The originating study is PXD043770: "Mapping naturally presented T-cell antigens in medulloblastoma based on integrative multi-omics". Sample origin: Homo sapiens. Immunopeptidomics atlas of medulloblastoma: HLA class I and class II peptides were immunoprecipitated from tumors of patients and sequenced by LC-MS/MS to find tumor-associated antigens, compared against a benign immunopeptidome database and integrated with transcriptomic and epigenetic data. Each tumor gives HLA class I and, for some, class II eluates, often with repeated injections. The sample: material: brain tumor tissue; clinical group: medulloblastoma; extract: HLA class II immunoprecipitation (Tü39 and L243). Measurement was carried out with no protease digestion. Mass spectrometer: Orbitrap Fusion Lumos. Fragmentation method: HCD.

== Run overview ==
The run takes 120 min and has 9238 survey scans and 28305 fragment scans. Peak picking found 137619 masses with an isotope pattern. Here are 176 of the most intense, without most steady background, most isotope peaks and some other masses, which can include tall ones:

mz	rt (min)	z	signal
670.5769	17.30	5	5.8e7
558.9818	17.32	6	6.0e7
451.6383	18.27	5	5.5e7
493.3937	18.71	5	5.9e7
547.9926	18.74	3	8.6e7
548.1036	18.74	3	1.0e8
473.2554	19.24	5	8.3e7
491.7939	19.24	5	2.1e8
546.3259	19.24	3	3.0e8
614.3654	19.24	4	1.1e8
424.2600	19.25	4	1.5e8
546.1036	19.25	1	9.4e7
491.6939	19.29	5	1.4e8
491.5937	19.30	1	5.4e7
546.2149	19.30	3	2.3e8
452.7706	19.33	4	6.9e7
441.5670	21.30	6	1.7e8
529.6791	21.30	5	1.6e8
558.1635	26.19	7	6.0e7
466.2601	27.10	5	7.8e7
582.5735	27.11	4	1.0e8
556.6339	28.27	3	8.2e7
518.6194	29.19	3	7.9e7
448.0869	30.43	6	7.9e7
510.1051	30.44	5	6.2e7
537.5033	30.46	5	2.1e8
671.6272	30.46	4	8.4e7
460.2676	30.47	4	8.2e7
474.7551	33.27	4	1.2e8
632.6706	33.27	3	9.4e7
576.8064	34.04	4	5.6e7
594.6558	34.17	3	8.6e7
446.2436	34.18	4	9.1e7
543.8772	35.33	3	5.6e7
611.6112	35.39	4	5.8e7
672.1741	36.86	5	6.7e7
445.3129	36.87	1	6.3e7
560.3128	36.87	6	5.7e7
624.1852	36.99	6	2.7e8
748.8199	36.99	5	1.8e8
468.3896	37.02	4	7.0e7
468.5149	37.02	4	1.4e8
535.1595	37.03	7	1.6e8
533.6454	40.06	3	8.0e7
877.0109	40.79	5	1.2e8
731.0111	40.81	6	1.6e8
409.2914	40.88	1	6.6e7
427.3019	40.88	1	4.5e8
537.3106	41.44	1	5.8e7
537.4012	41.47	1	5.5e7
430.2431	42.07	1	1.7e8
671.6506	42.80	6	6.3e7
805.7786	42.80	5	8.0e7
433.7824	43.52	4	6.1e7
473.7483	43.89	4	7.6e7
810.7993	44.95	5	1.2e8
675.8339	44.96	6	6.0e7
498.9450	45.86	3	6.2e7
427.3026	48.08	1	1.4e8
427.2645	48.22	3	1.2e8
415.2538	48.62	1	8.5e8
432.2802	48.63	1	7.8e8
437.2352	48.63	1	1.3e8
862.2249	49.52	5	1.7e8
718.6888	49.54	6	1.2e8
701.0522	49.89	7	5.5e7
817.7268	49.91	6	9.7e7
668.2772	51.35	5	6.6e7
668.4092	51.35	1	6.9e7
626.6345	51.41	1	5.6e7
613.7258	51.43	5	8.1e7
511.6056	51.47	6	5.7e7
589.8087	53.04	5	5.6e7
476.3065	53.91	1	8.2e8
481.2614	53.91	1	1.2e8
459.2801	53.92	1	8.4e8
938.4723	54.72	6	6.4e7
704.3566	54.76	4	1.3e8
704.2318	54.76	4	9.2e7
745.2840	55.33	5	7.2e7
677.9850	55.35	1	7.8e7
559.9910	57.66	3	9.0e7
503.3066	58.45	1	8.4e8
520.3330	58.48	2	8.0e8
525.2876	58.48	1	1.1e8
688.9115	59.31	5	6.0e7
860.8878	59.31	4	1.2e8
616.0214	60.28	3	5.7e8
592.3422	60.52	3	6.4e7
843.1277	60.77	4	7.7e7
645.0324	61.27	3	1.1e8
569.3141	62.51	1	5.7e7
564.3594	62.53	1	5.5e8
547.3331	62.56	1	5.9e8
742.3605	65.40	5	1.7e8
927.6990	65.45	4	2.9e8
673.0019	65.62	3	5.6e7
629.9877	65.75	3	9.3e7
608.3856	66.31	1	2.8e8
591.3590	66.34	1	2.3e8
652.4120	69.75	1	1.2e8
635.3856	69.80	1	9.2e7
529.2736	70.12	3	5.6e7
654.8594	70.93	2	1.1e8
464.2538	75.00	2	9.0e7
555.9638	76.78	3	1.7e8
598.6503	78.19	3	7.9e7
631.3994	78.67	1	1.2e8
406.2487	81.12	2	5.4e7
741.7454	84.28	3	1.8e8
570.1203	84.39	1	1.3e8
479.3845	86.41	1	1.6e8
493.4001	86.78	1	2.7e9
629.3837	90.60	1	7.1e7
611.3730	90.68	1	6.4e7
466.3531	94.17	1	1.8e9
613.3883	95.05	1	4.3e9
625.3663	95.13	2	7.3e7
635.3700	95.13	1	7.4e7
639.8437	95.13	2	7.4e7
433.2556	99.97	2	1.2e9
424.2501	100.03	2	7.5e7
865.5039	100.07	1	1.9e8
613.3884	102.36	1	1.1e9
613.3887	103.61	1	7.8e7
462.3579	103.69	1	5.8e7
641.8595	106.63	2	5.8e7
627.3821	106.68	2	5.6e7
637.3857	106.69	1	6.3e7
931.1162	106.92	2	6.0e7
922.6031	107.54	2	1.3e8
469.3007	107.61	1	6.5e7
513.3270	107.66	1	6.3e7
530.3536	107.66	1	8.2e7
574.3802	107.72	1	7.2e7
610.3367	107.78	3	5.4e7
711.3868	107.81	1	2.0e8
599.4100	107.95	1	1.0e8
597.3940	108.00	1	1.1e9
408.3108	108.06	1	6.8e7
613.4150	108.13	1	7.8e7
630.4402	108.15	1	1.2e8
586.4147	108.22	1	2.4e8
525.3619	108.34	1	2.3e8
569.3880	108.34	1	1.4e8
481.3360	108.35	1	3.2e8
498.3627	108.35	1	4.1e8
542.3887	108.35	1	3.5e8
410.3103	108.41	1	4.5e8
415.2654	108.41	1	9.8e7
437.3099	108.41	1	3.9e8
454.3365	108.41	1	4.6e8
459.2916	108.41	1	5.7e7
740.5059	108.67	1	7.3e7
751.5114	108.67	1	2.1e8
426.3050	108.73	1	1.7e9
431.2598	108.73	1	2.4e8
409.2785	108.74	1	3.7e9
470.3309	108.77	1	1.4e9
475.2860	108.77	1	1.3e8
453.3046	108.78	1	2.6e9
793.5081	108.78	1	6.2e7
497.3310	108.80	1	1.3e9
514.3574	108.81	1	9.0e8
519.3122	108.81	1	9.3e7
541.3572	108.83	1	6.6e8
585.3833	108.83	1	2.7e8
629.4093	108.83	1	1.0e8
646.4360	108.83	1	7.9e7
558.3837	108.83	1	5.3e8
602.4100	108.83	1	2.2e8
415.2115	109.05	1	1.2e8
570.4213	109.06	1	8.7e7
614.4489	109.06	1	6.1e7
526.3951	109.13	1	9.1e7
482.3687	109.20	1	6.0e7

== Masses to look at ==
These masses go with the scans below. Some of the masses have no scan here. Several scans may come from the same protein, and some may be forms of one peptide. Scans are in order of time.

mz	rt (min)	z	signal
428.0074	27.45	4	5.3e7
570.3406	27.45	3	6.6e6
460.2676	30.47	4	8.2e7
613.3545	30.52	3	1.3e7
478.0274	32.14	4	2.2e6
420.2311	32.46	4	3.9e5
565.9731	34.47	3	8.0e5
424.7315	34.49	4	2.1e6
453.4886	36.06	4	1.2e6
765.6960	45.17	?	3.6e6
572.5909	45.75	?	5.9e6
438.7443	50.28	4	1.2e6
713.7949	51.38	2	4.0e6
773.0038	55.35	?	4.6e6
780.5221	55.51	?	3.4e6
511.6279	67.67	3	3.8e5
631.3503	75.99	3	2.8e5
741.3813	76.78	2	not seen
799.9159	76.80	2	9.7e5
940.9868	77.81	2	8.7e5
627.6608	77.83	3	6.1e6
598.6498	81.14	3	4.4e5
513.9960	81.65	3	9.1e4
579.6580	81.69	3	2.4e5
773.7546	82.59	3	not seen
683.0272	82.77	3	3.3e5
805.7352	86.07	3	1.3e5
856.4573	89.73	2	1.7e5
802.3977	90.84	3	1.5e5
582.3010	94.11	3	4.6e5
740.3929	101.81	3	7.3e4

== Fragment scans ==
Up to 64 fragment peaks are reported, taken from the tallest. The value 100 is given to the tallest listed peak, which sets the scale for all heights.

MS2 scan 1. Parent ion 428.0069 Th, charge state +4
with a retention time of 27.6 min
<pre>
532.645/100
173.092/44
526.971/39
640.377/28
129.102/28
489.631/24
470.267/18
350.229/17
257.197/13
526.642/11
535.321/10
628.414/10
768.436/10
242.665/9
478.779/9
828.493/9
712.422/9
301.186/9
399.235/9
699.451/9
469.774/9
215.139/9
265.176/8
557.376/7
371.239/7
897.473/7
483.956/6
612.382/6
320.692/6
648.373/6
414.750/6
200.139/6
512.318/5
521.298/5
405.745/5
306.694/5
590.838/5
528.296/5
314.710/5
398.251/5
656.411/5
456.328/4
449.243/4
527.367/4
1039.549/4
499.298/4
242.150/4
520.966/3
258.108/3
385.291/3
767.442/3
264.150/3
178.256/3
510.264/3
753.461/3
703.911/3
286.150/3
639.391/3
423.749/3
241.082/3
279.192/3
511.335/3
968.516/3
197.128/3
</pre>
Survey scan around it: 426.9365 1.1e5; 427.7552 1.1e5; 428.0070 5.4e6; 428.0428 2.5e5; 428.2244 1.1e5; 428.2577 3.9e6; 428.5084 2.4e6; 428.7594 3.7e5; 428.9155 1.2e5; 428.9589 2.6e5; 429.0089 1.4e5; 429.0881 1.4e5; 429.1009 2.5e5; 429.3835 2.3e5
Proposed peptide: LERIQIQEAAKKKPG (prob. 0.99)
Source protein: Testican-2 (SPOCK2, Q92563)
Annotated peaks: y14(3+) = 532.65, y2 = 173.09, b5 = 640.38, y13(3+) = 489.63, y9-17(2+) = 470.27, y7(2+) = 350.23, KK internal = 257.20, y10(2+) = 535.32, y6 = 628.41, y9(2+) = 478.78, y8 = 828.49, y3 = 301.19, b3 = 399.24, y7 = 699.45, y9-18(2+) = 469.77, a2 = 215.14, y5 = 557.38, a3 = 371.24, a5 = 612.38, b5(2+) = 320.69, y8(2+) = 414.75, AK internal = 200.14, b4 = 512.32, y8-18(2+) = 405.75, y11-17(2+) = 590.84, y6(2+) = 314.71, RIQ internal = 398.25, AKKK internal = 456.33, IQ internal = 242.15, QE internal = 258.11, KKK internal = 385.29, b6 = 753.46, ER internal = 286.15, p-17(4+) = 423.75, y5(2+) = 279.19, RIQI internal = 511.34

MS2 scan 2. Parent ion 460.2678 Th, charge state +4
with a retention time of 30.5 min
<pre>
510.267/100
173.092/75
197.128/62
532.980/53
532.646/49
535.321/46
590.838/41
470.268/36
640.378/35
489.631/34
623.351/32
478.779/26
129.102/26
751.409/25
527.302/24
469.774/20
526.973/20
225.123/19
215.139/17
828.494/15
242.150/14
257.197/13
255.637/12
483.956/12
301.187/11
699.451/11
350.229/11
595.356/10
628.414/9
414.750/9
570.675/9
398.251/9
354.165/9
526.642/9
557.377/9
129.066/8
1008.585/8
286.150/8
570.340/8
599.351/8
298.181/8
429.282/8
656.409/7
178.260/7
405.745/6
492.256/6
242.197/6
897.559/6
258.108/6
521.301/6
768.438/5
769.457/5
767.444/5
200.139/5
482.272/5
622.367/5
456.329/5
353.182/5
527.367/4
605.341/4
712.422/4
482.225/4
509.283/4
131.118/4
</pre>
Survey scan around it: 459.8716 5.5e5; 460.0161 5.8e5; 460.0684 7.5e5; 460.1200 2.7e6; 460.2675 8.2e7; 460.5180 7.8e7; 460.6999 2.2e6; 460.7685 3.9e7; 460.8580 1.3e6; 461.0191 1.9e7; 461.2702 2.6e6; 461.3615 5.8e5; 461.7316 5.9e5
Compared with scan 1, the neutral mass is about 129.04 Da heavier. The peaks in common include scan 1's y7, y7(2+), y8, y8(2+), y9(2+), y10(2+), y13(3+) and y14(3+).
Proposed peptide: ELERIQIQEAAKKKPG (prob. 0.99)
Source protein: Testican-2 (SPOCK2, Q92563)
Annotated peaks: b4-18 = 510.27, y2 = 173.09, y14(3+) M+1 = 532.98, y14(3+) = 532.65, y10(2+) = 535.32, y11-17(2+) = 590.84, y9-17(2+) = 470.27, y13(3+) = 489.63, b5-18 = 623.35, y9(2+) = 478.78, b6-18 = 751.41, y9-18(2+) = 469.77, b2-18 = 225.12, a2 = 215.14, y8 = 828.49, IQ internal = 242.15, KK internal = 257.20, b4-18(2+) = 255.64, y3 = 301.19, y7 = 699.45, y7(2+) = 350.23, y6 = 628.41, y8(2+) = 414.75, y15(3+) M+1 = 570.68, RIQ internal = 398.25, b3-18 = 354.17, y5 = 557.38, ER internal = 286.15, y15(3+) = 570.34, y11(2+) = 599.35, y4 = 429.28, y8-18(2+) = 405.75, QE internal = 258.11, AK internal = 200.14, AKKK internal = 456.33

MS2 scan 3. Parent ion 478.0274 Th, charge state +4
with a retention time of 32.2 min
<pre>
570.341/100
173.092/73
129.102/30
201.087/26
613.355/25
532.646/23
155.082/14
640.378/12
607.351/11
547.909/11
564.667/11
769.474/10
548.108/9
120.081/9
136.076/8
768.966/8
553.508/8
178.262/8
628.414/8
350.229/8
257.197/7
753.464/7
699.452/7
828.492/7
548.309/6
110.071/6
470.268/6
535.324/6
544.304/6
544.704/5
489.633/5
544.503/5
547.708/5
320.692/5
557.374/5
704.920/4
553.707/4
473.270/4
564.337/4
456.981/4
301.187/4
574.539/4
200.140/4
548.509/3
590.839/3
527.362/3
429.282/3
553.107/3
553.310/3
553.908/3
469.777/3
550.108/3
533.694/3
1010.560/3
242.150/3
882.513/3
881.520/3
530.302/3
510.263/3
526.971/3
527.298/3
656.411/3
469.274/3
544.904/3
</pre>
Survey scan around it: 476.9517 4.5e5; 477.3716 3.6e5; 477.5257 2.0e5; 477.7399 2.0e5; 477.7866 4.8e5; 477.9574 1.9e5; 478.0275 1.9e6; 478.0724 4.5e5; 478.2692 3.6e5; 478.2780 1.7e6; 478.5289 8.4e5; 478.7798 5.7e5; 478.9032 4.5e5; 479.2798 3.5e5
Against scan 2, the neutral mass is about 71.04 Da heavier. Shared peaks include scan 2's y6, y7, y7(2+), y8, y10(2+), y13(3+), y14(3+) and y15(3+).
Proposed peptide: AELERIQIQEAAKKKPG (prob. 0.99)
Source protein: Testican-2 (SPOCK2, Q92563)
Annotated peaks: y15(3+) = 570.34, y2 = 173.09, b2 = 201.09, y16(3+) = 613.36, y14(3+) = 532.65, y2-18 = 155.08, y6 = 628.41, y7(2+) = 350.23, KK internal = 257.20, y7 = 699.45, y8 = 828.49, y9-17(2+) = 470.27, y10(2+) = 535.32, y13(3+) = 489.63, y5 = 557.37, y3 = 301.19, AK internal = 200.14, y11-17(2+) = 590.84, y4 = 429.28, y9-18(2+) = 469.78, IQ internal = 242.15

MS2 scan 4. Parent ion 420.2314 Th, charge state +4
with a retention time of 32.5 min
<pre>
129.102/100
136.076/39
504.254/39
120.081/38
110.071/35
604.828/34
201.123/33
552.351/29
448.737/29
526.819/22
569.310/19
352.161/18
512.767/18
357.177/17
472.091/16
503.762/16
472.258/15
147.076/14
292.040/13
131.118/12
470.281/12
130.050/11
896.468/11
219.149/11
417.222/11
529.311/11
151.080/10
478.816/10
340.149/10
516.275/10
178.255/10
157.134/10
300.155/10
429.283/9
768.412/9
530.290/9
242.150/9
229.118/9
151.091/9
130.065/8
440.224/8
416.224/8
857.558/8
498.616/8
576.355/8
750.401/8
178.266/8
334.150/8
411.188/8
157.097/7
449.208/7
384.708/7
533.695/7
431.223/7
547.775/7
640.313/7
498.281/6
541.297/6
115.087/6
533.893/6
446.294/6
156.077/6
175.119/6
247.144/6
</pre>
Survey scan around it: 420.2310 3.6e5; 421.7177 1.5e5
Proposed peptide: LQDLALQGAKERAHQ (prob. 0.99)
Source protein: Chromogranin-A (CHGA, P10645)
Annotated peaks: y9-17(2+) = 504.25, immonium H = 110.07, y11(2+) = 604.83, y8(2+) = 448.74, y10(2+) = 569.31, y9(2+) = 512.77, b3 = 357.18, y9-18(2+) = 503.76, y1 = 147.08, y1-17 = 130.05, y8 = 896.47, b3-17 = 340.15, DLA internal = 300.16, y6 = 768.41, b2 = 242.15, y8-17(2+) = 440.22, y6-18 = 750.40, y6(2+) = 384.71, y5 = 640.31, b5 = 541.30

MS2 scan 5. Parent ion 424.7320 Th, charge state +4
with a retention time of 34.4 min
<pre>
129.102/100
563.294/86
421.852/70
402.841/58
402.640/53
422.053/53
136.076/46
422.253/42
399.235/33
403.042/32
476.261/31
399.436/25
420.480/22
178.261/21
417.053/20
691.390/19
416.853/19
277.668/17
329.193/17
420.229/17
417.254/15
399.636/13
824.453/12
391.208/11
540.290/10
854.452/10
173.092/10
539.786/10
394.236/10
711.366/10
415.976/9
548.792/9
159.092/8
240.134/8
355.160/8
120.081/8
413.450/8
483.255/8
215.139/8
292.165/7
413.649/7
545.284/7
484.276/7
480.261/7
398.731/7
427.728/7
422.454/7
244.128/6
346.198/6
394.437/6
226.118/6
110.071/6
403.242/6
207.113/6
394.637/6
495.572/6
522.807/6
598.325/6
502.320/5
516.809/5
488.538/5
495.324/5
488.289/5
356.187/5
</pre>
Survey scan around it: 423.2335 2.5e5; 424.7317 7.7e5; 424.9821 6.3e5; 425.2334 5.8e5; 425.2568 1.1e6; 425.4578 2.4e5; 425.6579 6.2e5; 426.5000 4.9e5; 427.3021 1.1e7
Proposed peptide: EKDKVEIYKSFRPG (prob. 0.99)
Source protein: Exosome complex component CSL4 (EXOSC1, Q9Y3B2)
Annotated peaks: y5 = 563.29, immonium Y = 136.08, y4 = 476.26, p-17(4+) = 420.48, y6 = 691.39, y3 = 329.19, p-18(4+) = 420.23, b7-18 = 824.45, SFR internal = 391.21, y9-18(2+) M+1 = 540.29, y7 = 854.45, y2 = 173.09, y9-18(2+) = 539.79, b6-18 = 711.37, y9(2+) = 548.79, b2-18 = 240.13, b3-18 = 355.16, immonium F = 120.08, b4-18 = 483.26, y5-18 = 545.28, y8(2+) = 484.28, y12(3+) = 480.26, y7(2+) = 427.73, y6(2+) = 346.20, y10(2+) = 598.33, b6-18(2+) = 356.19

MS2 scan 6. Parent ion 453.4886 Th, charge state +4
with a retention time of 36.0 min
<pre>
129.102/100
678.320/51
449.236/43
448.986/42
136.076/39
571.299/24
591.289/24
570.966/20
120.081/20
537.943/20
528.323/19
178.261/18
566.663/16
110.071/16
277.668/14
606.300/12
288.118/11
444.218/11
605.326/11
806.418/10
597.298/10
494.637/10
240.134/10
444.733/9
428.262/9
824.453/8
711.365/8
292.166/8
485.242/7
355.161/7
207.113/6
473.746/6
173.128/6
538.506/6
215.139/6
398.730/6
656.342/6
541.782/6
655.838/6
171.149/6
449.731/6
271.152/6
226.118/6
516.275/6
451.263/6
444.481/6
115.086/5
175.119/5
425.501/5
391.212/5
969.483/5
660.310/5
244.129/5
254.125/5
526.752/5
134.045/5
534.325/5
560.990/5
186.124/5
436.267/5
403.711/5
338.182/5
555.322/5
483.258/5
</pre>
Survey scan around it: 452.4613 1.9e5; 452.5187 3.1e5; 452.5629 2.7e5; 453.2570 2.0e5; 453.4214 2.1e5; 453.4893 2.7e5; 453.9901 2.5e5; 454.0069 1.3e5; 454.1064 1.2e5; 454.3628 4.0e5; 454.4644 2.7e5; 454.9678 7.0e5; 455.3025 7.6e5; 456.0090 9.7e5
Relative to scan 5, the neutral mass is about 115.03 Da heavier. Moved by the same mass: scan 5's y2 to 288.12 (y3 here), y3 to 444.22 (y4 here), y4 to 591.29 (y5 here), y5 to 678.32 (y6 here), y6 to 806.42 (y7 here).
Proposed peptide: EKDKVEIYKSFRPGD (prob. 0.99)
Source protein: Exosome complex component CSL4 (EXOSC1, Q9Y3B2)
Annotated peaks: y6 = 678.32, p-17(4+) = 449.24, p-18(4+) = 448.99, immonium Y = 136.08, y5 = 591.29, immonium F = 120.08, y10(2+) = 606.30, y3 = 288.12, y4 = 444.22, y7 = 806.42, y10-18(2+) = 597.30, b2-18 = 240.13, b7-18 = 824.45, b6-18 = 711.37, YK internal = 292.17, y8(2+) = 485.24, b3-18 = 355.16, y11(2+) M+1 = 656.34, y9(2+) = 541.78, y11(2+) = 655.84, SFR internal = 391.21, y8 = 969.48, y6-18 = 660.31, KD internal = 244.13, y1 = 134.05, y7(2+) = 403.71, b4-18 = 483.26

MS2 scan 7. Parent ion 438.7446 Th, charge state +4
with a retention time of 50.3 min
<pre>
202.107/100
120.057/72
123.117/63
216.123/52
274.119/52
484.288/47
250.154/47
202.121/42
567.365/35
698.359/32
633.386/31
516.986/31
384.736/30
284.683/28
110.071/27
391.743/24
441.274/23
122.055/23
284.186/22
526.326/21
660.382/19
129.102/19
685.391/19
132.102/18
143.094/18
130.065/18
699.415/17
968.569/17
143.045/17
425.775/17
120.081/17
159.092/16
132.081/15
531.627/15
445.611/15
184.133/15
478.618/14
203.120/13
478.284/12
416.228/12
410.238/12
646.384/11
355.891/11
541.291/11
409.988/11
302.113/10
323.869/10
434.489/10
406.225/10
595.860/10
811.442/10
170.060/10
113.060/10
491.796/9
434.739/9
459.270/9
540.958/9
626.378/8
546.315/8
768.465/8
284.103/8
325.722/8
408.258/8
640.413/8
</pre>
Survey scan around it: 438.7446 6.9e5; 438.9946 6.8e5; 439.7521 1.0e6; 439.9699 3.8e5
Proposed peptide: DWEKRLIISDRAHL (prob. 0.90)
Source protein: Adenylosuccinate synthetase isozyme 1 (ADSS1, Q8N142)
Annotated peaks: a2 = 274.12, y12(3+) = 484.29, y6 = 698.36, immonium H = 110.07, y11(3+) = 441.27, y1 = 132.10, immonium W = 159.09, y13(4+) M+1 = 410.24, b13(3+) M+1 = 541.29, y13(4+) = 409.99, b2 = 302.11, p-17(4+) = 434.49, y7(2+) = 406.23, y7 = 811.44, p-17(4+) M+1 = 434.74, b13(3+) = 540.96, y13(3+) = 546.32, b2-18 = 284.10

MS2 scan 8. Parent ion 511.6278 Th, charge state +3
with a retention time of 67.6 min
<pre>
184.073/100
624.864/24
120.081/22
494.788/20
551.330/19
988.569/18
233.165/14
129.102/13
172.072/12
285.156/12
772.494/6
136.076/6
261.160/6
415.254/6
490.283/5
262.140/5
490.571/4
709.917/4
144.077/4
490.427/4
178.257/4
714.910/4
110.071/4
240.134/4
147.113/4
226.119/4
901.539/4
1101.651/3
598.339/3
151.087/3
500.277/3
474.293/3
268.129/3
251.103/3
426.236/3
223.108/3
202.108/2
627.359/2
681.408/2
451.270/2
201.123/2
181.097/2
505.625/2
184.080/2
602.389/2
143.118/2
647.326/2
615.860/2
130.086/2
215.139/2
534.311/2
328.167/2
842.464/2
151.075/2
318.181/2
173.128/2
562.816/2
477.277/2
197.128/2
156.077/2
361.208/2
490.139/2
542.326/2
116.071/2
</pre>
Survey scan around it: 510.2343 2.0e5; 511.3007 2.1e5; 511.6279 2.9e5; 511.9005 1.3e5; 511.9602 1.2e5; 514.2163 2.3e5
Proposed peptide: NGLFLSEGLKLVDK (prob. 0.99)
Source protein: Alpha-1-antitrypsin (SERPINA1, P01009)
Annotated peaks: y11(2+) = 624.86, immonium F = 120.08, y9(2+) = 494.79, y10(2+) = 551.33, y9 = 988.57, LF-28 internal = 233.17, y1-18 = 129.10, b2 = 172.07, b3 = 285.16, y7 = 772.49, LF internal = 261.16, y2 = 262.14, y13(2+) = 709.92, a2 = 144.08, y1 = 147.11, y8 = 901.54, y10 = 1101.65, y4 = 474.29, b3-17 = 268.13, y12(2+) = 681.41, y8(2+) = 451.27, LS internal = 201.12, p-18(3+) = 505.63, y5 = 602.39, y11-18(2+) = 615.86, y1-17 = 130.09, GLF internal = 318.18, LS-28 internal = 173.13, y3 = 361.21, y10-18(2+) = 542.33

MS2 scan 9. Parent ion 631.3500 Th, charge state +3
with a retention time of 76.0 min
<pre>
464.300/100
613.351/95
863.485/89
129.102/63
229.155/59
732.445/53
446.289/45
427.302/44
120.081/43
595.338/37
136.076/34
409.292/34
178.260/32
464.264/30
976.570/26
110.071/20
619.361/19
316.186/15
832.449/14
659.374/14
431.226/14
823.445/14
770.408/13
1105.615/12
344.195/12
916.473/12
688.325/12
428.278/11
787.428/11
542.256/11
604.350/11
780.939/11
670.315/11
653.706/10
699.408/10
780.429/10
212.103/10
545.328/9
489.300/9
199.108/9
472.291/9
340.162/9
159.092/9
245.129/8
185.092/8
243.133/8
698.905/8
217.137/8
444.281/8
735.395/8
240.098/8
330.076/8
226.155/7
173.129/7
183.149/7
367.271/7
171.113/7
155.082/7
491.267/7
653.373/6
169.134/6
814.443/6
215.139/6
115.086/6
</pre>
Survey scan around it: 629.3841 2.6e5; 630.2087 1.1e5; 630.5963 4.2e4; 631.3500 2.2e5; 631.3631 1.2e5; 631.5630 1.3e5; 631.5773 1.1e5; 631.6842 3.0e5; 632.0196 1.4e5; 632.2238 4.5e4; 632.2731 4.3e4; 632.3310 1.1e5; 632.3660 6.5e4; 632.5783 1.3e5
Proposed peptide: KPFVFLMIEQNTKSPL (prob. 0.99)
Source protein: Alpha-1-antitrypsin (SERPINA1, P01009)
Annotated peaks: b7 = 863.49, y2 = 229.16, b6 = 732.45, immonium F = 120.08, b8 = 976.57, b5 = 619.36, y3 = 316.19, b14(2+) = 832.45, y6 = 659.37, NTKS internal = 431.23, b14-18(2+) = 823.45, y7-17 = 770.41, b9 = 1105.62, PFV internal = 344.20, y8 = 916.47, y7 = 787.43, PFVFL internal = 604.35, y5 = 545.33, b4 = 472.29, y4 = 444.28, PFVFLM internal = 735.40, b2 = 226.16, PFVF internal = 491.27

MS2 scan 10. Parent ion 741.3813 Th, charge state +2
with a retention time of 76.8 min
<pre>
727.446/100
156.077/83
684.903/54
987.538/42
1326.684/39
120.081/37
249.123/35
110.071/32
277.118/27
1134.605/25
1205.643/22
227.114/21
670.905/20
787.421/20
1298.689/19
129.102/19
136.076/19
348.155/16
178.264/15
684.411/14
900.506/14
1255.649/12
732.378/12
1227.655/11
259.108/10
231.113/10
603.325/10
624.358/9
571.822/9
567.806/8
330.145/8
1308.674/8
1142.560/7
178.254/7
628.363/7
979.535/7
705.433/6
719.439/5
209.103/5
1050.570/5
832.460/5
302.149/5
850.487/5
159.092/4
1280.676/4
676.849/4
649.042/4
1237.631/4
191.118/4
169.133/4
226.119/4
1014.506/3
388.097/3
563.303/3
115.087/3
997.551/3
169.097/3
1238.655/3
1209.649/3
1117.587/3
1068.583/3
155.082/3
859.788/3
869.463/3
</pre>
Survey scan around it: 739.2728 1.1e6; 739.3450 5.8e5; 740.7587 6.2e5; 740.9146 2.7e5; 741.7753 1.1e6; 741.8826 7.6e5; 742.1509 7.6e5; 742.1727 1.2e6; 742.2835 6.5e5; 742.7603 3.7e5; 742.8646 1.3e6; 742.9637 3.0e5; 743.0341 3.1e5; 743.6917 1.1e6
Proposed peptide: EFAFSLYRQLAH (prob. 0.99)
Source protein: Alpha-1-antitrypsin (SERPINA1, P01009)
Annotated peaks: y1 = 156.08, y8 = 987.54, b11 = 1326.68, immonium F = 120.08, a2 = 249.12, immonium H = 110.07, b2 = 277.12, y9 = 1134.61, y10 = 1205.64, y2 = 227.11, y6 = 787.42, a11 = 1298.69, immonium Y = 136.08, b3 = 348.16, y7 = 900.51, b10 = 1255.65, p-18(2+) = 732.38, a10 = 1227.66, b2-18 = 259.11, y10(2+) = 603.33, y5 = 624.36, y9(2+) = 567.81, b3-18 = 330.15, b11-18 = 1308.67, b9 = 1142.56, y2-18 = 209.10, b10-18 = 1237.63, b8 = 1014.51, y9-17 = 1117.59

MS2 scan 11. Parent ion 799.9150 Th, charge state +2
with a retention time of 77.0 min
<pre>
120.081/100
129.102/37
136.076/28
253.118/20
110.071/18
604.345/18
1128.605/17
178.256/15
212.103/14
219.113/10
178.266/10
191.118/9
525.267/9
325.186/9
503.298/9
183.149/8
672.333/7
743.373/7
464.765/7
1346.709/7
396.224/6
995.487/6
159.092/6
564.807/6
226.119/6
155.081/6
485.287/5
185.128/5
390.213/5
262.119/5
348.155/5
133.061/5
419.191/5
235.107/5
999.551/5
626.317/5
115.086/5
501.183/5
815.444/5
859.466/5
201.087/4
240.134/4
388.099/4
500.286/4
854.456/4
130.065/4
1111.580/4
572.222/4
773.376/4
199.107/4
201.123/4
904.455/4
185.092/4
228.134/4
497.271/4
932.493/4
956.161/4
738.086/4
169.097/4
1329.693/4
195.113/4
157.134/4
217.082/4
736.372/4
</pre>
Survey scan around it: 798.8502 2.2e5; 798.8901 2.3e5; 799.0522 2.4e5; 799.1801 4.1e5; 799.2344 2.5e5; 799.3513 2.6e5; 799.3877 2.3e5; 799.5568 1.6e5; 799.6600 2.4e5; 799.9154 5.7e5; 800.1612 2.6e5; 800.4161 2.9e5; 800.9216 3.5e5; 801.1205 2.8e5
Proposed peptide: FNKITPNLAEFAFS (prob. 0.99)
Source protein: Alpha-1-antitrypsin (SERPINA1, P01009)
Annotated peaks: immonium F = 120.08, y2 = 253.12, b5 = 604.35, b10 = 1128.61, PN internal = 212.10, FA internal = 219.11, FA-28 internal = 191.12, PNLAE internal = 525.27, PNL internal = 325.19, b4 = 503.30, PNLAEF internal = 672.33, b8(2+) = 464.77, b12 = 1346.71, PNLA internal = 396.22, y9 = 995.49, b10(2+) = 564.81, b4-18 = 485.29, LA internal = 185.13, b3 = 390.21, b2 = 262.12, AEF internal = 348.16, AEFA internal = 419.19, y2-18 = 235.11, b7 = 815.44, AE internal = 201.09, b9(2+) = 500.29, b10-17 = 1111.58, TP internal = 199.11, NL internal = 228.13, b12-17 = 1329.69, LA-28 internal = 157.13

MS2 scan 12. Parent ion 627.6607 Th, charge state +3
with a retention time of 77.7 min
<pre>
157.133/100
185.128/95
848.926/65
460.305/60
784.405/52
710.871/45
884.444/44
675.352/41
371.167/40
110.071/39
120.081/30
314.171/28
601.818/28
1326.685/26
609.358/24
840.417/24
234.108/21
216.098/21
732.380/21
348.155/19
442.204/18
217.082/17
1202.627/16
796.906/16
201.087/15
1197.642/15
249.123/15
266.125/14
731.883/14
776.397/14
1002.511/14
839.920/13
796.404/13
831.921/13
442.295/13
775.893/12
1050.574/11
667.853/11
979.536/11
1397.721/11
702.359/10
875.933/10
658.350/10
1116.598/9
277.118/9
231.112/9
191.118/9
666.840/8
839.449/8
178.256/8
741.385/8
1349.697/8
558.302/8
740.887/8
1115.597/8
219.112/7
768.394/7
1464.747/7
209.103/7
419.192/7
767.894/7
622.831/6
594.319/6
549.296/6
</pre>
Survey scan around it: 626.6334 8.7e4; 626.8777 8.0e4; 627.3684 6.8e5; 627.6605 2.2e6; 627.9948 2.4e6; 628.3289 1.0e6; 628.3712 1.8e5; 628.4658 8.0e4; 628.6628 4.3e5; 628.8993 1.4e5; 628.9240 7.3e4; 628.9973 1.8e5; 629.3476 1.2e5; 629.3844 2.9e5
Proposed peptide: LAEFAFSLYRQLAHQS (prob. 0.99)
Source protein: Alpha-1-antitrypsin (SERPINA1, P01009)
Annotated peaks: a2 = 157.13, b2 = 185.13, y14(2+) = 848.93, y13(2+) = 784.41, y12(2+) = 710.87, y15(2+) = 884.44, y11(2+) = 675.35, y3 = 371.17, immonium H = 110.07, immonium F = 120.08, b3 = 314.17, y10(2+) = 601.82, b11 = 1326.69, y14-17(2+) = 840.42, y2 = 234.11, y2-18 = 216.10, AEF internal = 348.16, y4 = 442.20, y2-17 = 217.08, y10 = 1202.63, AE internal = 201.09, EF-28 internal = 249.12, HQ internal = 266.13, y13-17(2+) M+1 = 776.40, y8 = 1002.51, y14-18(2+) = 839.92, y13-17(2+) = 775.89, y12-17(2+) = 702.36, y15-17(2+) = 875.93, y9 M+1 = 1116.60, EF internal = 277.12, FA-28 internal = 191.12, y11-17(2+) = 666.84, y7 = 839.45, y11 = 1349.70, y9(2+) = 558.30, y9 = 1115.60, FA internal = 219.11, AH internal = 209.10, AEFA internal = 419.19, y9-18(2+) = 549.30

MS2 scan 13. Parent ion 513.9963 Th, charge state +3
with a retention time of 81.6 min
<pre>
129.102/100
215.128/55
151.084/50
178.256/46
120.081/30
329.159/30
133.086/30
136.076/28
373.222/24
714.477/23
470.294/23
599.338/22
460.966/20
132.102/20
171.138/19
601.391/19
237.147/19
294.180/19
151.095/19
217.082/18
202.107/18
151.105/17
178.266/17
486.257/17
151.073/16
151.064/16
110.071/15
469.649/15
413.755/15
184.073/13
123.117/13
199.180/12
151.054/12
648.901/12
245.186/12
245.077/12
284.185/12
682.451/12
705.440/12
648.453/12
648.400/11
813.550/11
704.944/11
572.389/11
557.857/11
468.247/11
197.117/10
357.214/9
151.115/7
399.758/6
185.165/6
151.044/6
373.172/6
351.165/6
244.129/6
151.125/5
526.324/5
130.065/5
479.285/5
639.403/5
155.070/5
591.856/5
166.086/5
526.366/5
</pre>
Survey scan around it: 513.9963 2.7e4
Proposed peptide: DEKLIKVLDKLLL (prob. 0.99)
Source protein: Serrate RNA effector molecule homolog (SRRT, Q9BXP5)
Annotated peaks: y6 = 714.48, b8(2+) = 470.29, b5 = 599.34, y1 = 132.10, y5 = 601.39, a2 = 217.08, b4 = 486.26, b7(2+) = 413.76, b11(2+) M+1 = 648.90, y2 = 245.19, b2 = 245.08, b12(2+) M+1 = 705.44, y11(2+) = 648.45, b11(2+) = 648.40, y7 = 813.55, b12(2+) = 704.94, b4-18 = 468.25, LDK internal = 357.21, b3 = 373.17, b10(2+) = 591.86

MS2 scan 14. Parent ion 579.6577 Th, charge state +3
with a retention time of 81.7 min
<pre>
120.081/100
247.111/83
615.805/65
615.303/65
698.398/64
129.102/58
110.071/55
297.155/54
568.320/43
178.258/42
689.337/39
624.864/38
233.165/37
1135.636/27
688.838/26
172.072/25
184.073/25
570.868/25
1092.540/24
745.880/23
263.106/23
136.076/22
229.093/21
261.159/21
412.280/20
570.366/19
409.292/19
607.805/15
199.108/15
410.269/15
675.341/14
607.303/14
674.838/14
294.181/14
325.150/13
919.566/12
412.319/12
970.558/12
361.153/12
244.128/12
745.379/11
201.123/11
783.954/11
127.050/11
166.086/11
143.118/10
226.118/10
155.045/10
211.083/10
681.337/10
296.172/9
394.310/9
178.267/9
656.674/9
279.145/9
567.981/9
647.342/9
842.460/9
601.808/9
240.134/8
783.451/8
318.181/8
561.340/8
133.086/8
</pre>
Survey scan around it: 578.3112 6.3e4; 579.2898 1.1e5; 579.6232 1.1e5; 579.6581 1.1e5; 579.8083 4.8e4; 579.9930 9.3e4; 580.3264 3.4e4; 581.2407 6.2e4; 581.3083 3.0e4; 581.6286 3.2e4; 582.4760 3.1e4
Proposed peptide: GNGLFLSEGLKLVDKF (prob. 0.99)
Source protein: Alpha-1-antitrypsin (SERPINA1, P01009)
Annotated peaks: immonium F = 120.08, y12(2+) = 698.40, y10(2+) = 568.32, y11(2+) = 624.86, y10 = 1135.64, b2 = 172.07, b3 = 229.09, y2 = 294.18, b4-17 = 325.15, y8 = 919.57, y14(2+) M+1 = 783.95, y1 = 166.09, b2-17 = 155.05, b3-18 = 211.08, y14(2+) = 783.45, GLF internal = 318.18

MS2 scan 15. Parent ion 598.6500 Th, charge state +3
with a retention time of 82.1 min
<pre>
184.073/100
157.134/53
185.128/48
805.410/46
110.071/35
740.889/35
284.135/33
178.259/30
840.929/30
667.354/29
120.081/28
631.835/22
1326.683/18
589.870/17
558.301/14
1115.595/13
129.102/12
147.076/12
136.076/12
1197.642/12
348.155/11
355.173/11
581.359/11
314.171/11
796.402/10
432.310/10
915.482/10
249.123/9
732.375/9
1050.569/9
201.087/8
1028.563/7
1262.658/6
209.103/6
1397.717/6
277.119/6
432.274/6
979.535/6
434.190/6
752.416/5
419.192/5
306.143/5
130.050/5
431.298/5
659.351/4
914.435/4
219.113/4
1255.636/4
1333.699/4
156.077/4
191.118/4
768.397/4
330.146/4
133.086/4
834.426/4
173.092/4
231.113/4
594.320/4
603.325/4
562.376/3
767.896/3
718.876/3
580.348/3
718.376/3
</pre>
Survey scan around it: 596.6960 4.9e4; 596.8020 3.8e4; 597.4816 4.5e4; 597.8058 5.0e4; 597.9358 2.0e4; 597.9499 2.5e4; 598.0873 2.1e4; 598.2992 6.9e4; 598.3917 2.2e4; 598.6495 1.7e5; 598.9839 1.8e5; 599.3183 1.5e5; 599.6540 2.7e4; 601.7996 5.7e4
Against scan 12, the neutral mass is about 87.03 Da lighter. Shared peaks include scan 12's b2, b3 and b11. Shifted by that mass: scan 12's y2 to 147.08 (y1 here), y3 to 284.14 (y2 here), y4 to 355.17 (y3 here), y7 to 752.42 (y6 here), y8 to 915.48 (y7 here).
Proposed peptide: LAEFAFSLYRQLAHQ (prob. 0.99)
Source protein: Alpha-1-antitrypsin (SERPINA1, P01009)
Annotated peaks: a2 = 157.13, b2 = 185.13, y13(2+) = 805.41, immonium H = 110.07, y12(2+) = 740.89, y2 = 284.14, y14(2+) = 840.93, y11(2+) = 667.35, immonium F = 120.08, y10(2+) = 631.84, b11 = 1326.68, y9(2+) = 558.30, y9 = 1115.60, y1 = 147.08, immonium Y = 136.08, AEF internal = 348.16, y3 = 355.17, b3 = 314.17, y13-18(2+) = 796.40, y7 = 915.48, EF-28 internal = 249.12, y12-17(2+) = 732.38, AE internal = 201.09, y8 = 1028.56, y10 = 1262.66, AH internal = 209.10, EF internal = 277.12, y6 = 752.42, AEFA internal = 419.19, AFS internal = 306.14, y1-17 = 130.05, FA internal = 219.11, y11 = 1333.70, FA-28 internal = 191.12, AEF-18 internal = 330.15, AE-28 internal = 173.09

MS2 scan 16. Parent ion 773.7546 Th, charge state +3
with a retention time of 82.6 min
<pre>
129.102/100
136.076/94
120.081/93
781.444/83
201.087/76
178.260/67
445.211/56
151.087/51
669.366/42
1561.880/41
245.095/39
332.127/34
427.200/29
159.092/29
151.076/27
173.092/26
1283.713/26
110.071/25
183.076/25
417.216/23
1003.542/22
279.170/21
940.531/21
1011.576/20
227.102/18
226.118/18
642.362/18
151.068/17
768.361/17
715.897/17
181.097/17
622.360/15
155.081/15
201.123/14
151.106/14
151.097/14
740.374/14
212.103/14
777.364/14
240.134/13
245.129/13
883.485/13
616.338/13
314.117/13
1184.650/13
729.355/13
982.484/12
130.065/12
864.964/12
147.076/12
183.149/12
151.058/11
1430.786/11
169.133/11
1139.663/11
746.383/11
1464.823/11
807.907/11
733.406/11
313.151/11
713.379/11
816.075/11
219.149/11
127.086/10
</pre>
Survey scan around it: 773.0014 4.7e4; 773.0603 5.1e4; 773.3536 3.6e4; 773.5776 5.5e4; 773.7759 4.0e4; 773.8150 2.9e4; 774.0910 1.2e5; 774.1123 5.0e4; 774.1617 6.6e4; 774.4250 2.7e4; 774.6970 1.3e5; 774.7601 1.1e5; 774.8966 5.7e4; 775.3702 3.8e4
Proposed peptide: EAIPM[+15.9949]SIPPEVKFNKPFVFL (prob. 0.90)
Source protein: Alpha-1-antitrypsin (SERPINA1, P01009)
Annotated peaks: immonium F = 120.08, y13(2+) = 781.44, b2 = 201.09, IPM[+15.9949]S internal = 445.21, y17(3+) = 669.37, y13 = 1561.88, PM[+15.9949]S internal = 332.13, a2 = 173.09, b2-18 = 183.08, y17(2+) = 1003.54, y2 = 279.17, y8 = 1011.58, y5 = 622.36, PM[+15.9949]S-18 internal = 314.12, y9 = 1139.66, y12 = 1464.82

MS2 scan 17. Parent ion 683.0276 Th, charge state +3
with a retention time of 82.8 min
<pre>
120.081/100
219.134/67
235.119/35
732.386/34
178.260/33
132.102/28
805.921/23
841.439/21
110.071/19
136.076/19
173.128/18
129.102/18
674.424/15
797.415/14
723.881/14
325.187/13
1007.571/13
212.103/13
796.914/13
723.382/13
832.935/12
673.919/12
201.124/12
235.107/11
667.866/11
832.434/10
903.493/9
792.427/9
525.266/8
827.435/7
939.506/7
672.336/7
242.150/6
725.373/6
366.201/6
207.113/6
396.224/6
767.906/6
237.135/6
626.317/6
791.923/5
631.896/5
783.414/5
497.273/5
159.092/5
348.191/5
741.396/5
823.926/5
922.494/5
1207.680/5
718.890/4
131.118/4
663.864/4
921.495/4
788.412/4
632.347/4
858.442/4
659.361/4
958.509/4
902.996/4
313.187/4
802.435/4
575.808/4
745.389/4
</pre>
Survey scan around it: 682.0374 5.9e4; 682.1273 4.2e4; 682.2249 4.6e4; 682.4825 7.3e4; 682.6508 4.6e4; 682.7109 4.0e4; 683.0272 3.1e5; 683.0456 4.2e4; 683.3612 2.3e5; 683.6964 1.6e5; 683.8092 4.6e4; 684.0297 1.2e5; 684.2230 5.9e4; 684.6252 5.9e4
Proposed peptide: HPTFNKITPNLAEFAFSL (prob. 0.99)
Source protein: Alpha-1-antitrypsin (SERPINA1, P01009)
Annotated peaks: immonium F = 120.08, y2 = 219.13, b2 = 235.12, b13(2+) = 732.39, y1 = 132.10, b14(2+) = 805.92, b15(2+) = 841.44, immonium H = 110.07, b14-18(2+) M+1 = 797.42, b13-18(2+) M+1 = 723.88, PNL internal = 325.19, PN internal = 212.10, b14-18(2+) = 796.91, b13-18(2+) = 723.38, b15-18(2+) M+1 = 832.94, y2-18 = 201.12, FS internal = 235.11, b12(2+) = 667.87, b15-18(2+) = 832.43, PNLAE internal = 525.27, b8 = 939.51, PNLAEF internal = 672.34, b6 = 725.37, y3 = 366.20, FS-28 internal = 207.11, PNLA internal = 396.22, y3-18 = 348.19, b8-18 M+1 = 922.49, b8-18 = 921.50, b11(2+) = 632.35, b10(2+) = 575.81

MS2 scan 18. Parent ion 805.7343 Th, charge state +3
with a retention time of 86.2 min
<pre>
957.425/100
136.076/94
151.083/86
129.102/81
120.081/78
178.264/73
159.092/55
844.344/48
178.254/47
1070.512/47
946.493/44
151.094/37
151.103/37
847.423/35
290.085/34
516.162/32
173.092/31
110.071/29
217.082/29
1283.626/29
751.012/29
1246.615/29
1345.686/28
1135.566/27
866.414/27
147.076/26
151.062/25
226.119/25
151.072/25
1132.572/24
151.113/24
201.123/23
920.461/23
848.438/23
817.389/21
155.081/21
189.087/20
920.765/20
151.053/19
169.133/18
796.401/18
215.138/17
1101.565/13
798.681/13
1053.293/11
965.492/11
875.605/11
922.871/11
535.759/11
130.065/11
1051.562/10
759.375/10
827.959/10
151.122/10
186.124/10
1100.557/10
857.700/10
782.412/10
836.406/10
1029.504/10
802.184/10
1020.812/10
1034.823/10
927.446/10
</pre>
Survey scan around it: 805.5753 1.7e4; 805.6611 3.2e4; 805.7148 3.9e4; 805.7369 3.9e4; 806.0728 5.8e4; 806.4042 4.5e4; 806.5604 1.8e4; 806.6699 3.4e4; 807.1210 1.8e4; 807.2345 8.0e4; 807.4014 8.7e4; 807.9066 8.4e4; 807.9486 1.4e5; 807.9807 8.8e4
Proposed peptide: DGQKANDDIIVNWVNRTLSEAG (prob. 0.90)
Source protein: Plastin-3 (PLS3, P13797)
Annotated peaks: b9 = 957.43, immonium W = 159.09, b8 = 844.34, b10 = 1070.51, y9 = 946.49, y8 = 847.42, b12 = 1283.63, y11 = 1246.62, y12 = 1345.69, y2 = 147.08, y10 = 1132.57, b10(2+) = 535.76

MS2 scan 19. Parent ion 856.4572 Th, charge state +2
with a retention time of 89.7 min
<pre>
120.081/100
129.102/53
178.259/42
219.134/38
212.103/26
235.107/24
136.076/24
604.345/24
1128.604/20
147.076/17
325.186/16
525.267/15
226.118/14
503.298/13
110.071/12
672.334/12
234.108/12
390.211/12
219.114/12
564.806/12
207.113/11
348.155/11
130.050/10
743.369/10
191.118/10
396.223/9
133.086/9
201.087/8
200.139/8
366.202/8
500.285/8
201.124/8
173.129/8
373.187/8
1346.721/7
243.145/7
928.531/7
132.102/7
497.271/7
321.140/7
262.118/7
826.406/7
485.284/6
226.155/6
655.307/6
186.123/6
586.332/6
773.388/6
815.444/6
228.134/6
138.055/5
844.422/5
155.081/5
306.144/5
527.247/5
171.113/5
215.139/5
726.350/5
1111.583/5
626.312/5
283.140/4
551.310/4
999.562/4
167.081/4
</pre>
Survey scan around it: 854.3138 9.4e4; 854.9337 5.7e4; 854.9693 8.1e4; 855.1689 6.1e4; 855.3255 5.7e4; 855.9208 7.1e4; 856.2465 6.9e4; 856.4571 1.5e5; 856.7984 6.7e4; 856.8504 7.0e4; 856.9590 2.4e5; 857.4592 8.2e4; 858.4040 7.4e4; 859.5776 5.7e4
Relative to scan 11, this peptide measures about 113.08 Da heavier. Shared peaks include that scan's b3, b4, b5, b7, b9(2+), b10, b10(2+) and b12. Shifted by that mass: that scan's y2 to 366.20 (y3 here).
Proposed peptide: FNKITPNLAEFAFSL (prob. 0.99)
Source protein: Alpha-1-antitrypsin (SERPINA1, P01009)
Annotated peaks: immonium F = 120.08, y2 = 219.13, b5 = 604.35, b10 = 1128.60, PNL internal = 325.19, PNLAE internal = 525.27, b4 = 503.30, PNLAEF internal = 672.33, b3 = 390.21, b10(2+) = 564.81, AEF internal = 348.16, PNLA internal = 396.22, y3 = 366.20, b9(2+) = 500.29, y2-18 = 201.12, b3-17 = 373.19, b12 = 1346.72, b8 = 928.53, y1 = 132.10, b2 = 262.12, b4-18 = 485.28, b5-18 = 586.33, b7 = 815.44, AFS internal = 306.14, b10-17 = 1111.58, b9 = 999.56

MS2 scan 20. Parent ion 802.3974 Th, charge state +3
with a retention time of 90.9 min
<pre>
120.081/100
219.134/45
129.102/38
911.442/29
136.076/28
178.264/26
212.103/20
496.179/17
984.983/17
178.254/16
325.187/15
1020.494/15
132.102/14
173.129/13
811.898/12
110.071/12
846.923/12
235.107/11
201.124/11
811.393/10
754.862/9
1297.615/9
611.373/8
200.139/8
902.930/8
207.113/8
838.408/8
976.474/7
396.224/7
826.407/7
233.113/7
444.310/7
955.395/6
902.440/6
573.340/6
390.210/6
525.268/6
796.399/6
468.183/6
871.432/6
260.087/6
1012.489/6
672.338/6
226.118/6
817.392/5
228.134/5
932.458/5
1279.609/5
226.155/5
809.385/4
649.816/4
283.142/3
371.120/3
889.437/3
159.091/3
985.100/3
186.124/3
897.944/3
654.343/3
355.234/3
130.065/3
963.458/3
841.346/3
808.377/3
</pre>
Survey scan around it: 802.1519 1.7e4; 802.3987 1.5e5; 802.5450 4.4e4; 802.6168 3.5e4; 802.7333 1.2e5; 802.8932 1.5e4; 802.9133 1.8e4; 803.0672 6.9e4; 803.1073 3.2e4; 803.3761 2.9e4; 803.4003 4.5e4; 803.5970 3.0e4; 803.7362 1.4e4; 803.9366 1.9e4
Compared with scan 17, the neutral mass is about 358.11 Da heavier. The peaks in common include scan 17's y1 and y2. Shifted by that mass, divided by the ion's charge: that scan's b8 to 1297.62 (b11 here), b10(2+) to 754.86 (b13(2+) here), b11(2+) to 811.39 (b14(2+) here), b12(2+) to 846.92 (b15(2+) here), b13(2+) to 911.44 (b16(2+) here).
Proposed peptide: DQDHPTFNKITPNLAEFAFSL (prob. 0.99)
Source protein: Alpha-1-antitrypsin (SERPINA1, P01009)
Annotated peaks: immonium F = 120.08, y2 = 219.13, b16(2+) = 911.44, PN internal = 212.10, b4 = 496.18, b17(2+) = 984.98, PNL internal = 325.19, b18(2+) = 1020.49, y1 = 132.10, b14(2+) M+1 = 811.90, immonium H = 110.07, b15(2+) = 846.92, FS internal = 235.11, y2-18 = 201.12, b14(2+) = 811.39, b13(2+) = 754.86, b11 = 1297.62, NL-28 internal = 200.14, b16-17(2+) = 902.93, FS-28 internal = 207.11, b15-17(2+) = 838.41, b17-17(2+) = 976.47, PNLA internal = 396.22, b8 = 955.40, b16-18(2+) = 902.44, PNLAE internal = 525.27, p-18(3+) = 796.40, a4 = 468.18, PNLAEF internal = 672.34, NL internal = 228.13, b11-18 = 1279.61, b7 = 841.35

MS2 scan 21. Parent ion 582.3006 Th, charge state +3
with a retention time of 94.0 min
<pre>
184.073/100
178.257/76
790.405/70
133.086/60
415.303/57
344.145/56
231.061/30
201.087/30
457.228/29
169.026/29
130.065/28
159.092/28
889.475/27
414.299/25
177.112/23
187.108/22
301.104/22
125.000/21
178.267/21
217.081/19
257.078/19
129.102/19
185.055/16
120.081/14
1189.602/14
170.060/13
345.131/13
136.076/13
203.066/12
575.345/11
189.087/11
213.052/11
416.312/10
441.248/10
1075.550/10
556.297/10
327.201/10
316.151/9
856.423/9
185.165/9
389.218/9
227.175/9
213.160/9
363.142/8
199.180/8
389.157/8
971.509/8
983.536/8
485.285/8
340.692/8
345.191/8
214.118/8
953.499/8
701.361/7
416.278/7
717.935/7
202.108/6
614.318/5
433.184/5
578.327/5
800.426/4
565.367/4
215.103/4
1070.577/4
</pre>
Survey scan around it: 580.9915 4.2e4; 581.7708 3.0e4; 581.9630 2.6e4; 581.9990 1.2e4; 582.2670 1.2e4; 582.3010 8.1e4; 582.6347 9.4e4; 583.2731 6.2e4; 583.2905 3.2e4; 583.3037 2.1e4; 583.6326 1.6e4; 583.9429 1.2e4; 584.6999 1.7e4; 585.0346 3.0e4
Proposed peptide: DDIIVNWVNRTLSEA (prob. 0.99)
Source protein: Plastin-3 (PLS3, P13797)
Annotated peaks: y7 = 790.41, b3 = 344.15, b2 = 231.06, y2-18 = 201.09, b4 = 457.23, immonium W = 159.09, y8 = 889.48, y10 = 1189.60, a2 = 203.07, b2-18 = 213.05, y9 = 1075.55, b5 = 556.30, IVN internal = 327.20, a3 = 316.15, b7 = 856.42, NRTL internal = 485.29

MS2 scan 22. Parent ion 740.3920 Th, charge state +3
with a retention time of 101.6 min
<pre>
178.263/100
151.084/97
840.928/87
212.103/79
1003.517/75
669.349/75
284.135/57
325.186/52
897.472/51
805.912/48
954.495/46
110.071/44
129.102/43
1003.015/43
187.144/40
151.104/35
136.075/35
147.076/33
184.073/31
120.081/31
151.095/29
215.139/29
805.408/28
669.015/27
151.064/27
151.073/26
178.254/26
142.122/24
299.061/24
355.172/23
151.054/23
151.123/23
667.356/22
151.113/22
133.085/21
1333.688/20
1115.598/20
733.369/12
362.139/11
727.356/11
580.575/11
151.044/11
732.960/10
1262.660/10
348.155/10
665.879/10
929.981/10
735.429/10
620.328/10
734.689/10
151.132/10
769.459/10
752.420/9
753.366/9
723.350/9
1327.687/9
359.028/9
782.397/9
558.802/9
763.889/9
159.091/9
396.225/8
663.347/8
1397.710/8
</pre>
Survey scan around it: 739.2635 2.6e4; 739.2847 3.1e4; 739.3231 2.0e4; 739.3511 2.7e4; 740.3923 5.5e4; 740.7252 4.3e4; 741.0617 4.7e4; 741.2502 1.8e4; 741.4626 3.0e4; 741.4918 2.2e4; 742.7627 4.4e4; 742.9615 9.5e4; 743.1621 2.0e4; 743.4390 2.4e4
Relative to scan 15, the neutral mass is about 425.23 Da heavier. The peaks in common include that scan's y3, y6, y9, y10, y11, y11(2+), y13(2+) and y14(2+).
Proposed peptide: ITPNLAEFAFSLYRQLAHQ (prob. 0.99)
Source protein: Alpha-1-antitrypsin (SERPINA1, P01009)
Annotated peaks: y14(2+) = 840.93, y17(2+) M+1 = 1003.52, y2 = 284.14, PNL internal = 325.19, y15(2+) = 897.47, y13(2+) M+1 = 805.91, y16(2+) = 954.50, immonium H = 110.07, y17(2+) = 1003.02, a2 = 187.14, immonium Y = 136.08, y1 = 147.08, immonium F = 120.08, b2 = 215.14, y13(2+) = 805.41, y17(3+) = 669.02, y3 = 355.17, y11(2+) = 667.36, y11 = 1333.69, y9 = 1115.60, y10 = 1262.66, AEF internal = 348.16, y6 = 752.42, PNLA internal = 396.23

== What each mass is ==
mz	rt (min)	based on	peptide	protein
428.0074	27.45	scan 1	LERIQIQEAAKKKPG	SPOCK2
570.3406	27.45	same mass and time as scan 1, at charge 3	LERIQIQEAAKKKPG	SPOCK2
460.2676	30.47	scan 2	ELERIQIQEAAKKKPG	SPOCK2
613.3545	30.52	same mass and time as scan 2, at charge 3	ELERIQIQEAAKKKPG	SPOCK2
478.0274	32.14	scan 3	AELERIQIQEAAKKKPG	SPOCK2
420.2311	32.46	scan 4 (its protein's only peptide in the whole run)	LQDLALQGAKERAHQ	CHGA (rests on one peptide)
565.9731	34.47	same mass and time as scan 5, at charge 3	EKDKVEIYKSFRPG	EXOSC1
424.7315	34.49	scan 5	EKDKVEIYKSFRPG	EXOSC1
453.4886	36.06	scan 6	EKDKVEIYKSFRPGD	EXOSC1
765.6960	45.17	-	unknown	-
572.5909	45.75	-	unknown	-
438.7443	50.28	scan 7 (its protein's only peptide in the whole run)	DWEKRLIISDRAHL	ADSS1 (rests on one peptide)
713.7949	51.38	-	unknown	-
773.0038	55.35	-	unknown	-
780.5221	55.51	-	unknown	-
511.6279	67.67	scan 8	NGLFLSEGLKLVDK	SERPINA1
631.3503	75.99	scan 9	KPFVFLMIEQNTKSPL	SERPINA1
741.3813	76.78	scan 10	EFAFSLYRQLAH	SERPINA1
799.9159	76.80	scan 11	FNKITPNLAEFAFS	SERPINA1
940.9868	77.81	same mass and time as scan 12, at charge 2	LAEFAFSLYRQLAHQS	SERPINA1
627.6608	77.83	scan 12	LAEFAFSLYRQLAHQS	SERPINA1
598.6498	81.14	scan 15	LAEFAFSLYRQLAHQ	SERPINA1
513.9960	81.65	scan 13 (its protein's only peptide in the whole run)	DEKLIKVLDKLLL	SRRT (rests on one peptide)
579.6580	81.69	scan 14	GNGLFLSEGLKLVDKF	SERPINA1
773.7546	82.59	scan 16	EAIPM[+15.9949]SIPPEVKFNKPFVFL	SERPINA1
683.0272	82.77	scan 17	HPTFNKITPNLAEFAFSL	SERPINA1
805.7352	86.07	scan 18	DGQKANDDIIVNWVNRTLSEAG	PLS3
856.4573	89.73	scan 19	FNKITPNLAEFAFSL	SERPINA1
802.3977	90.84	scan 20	DQDHPTFNKITPNLAEFAFSL	SERPINA1
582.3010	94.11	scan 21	DDIIVNWVNRTLSEA	PLS3
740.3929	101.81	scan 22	ITPNLAEFAFSLYRQLAHQ	SERPINA1

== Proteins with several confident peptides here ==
- Scans 1, 2 and 3: 3 peptides of Testican-2 (SPOCK2, Q92563). These scans cover residues 315-331 of its 424 residues.
- Scans 5 and 6: 2 peptides of Exosome complex component CSL4 (EXOSC1, Q9Y3B2). These scans cover residues 112-126 of its 195 residues.
- Scans 8, 9, 10, 11, 12, 14, 15, 16, 17, 19, 20 and 22: 12 peptides of Alpha-1-antitrypsin (SERPINA1, P01009). These scans cover residues 41-69, 139-154 and 378-407 of its 418 residues.
- Scans 18 and 21: 2 peptides of Plastin-3 (PLS3, P13797). These scans cover residues 515-536 of its 630 residues.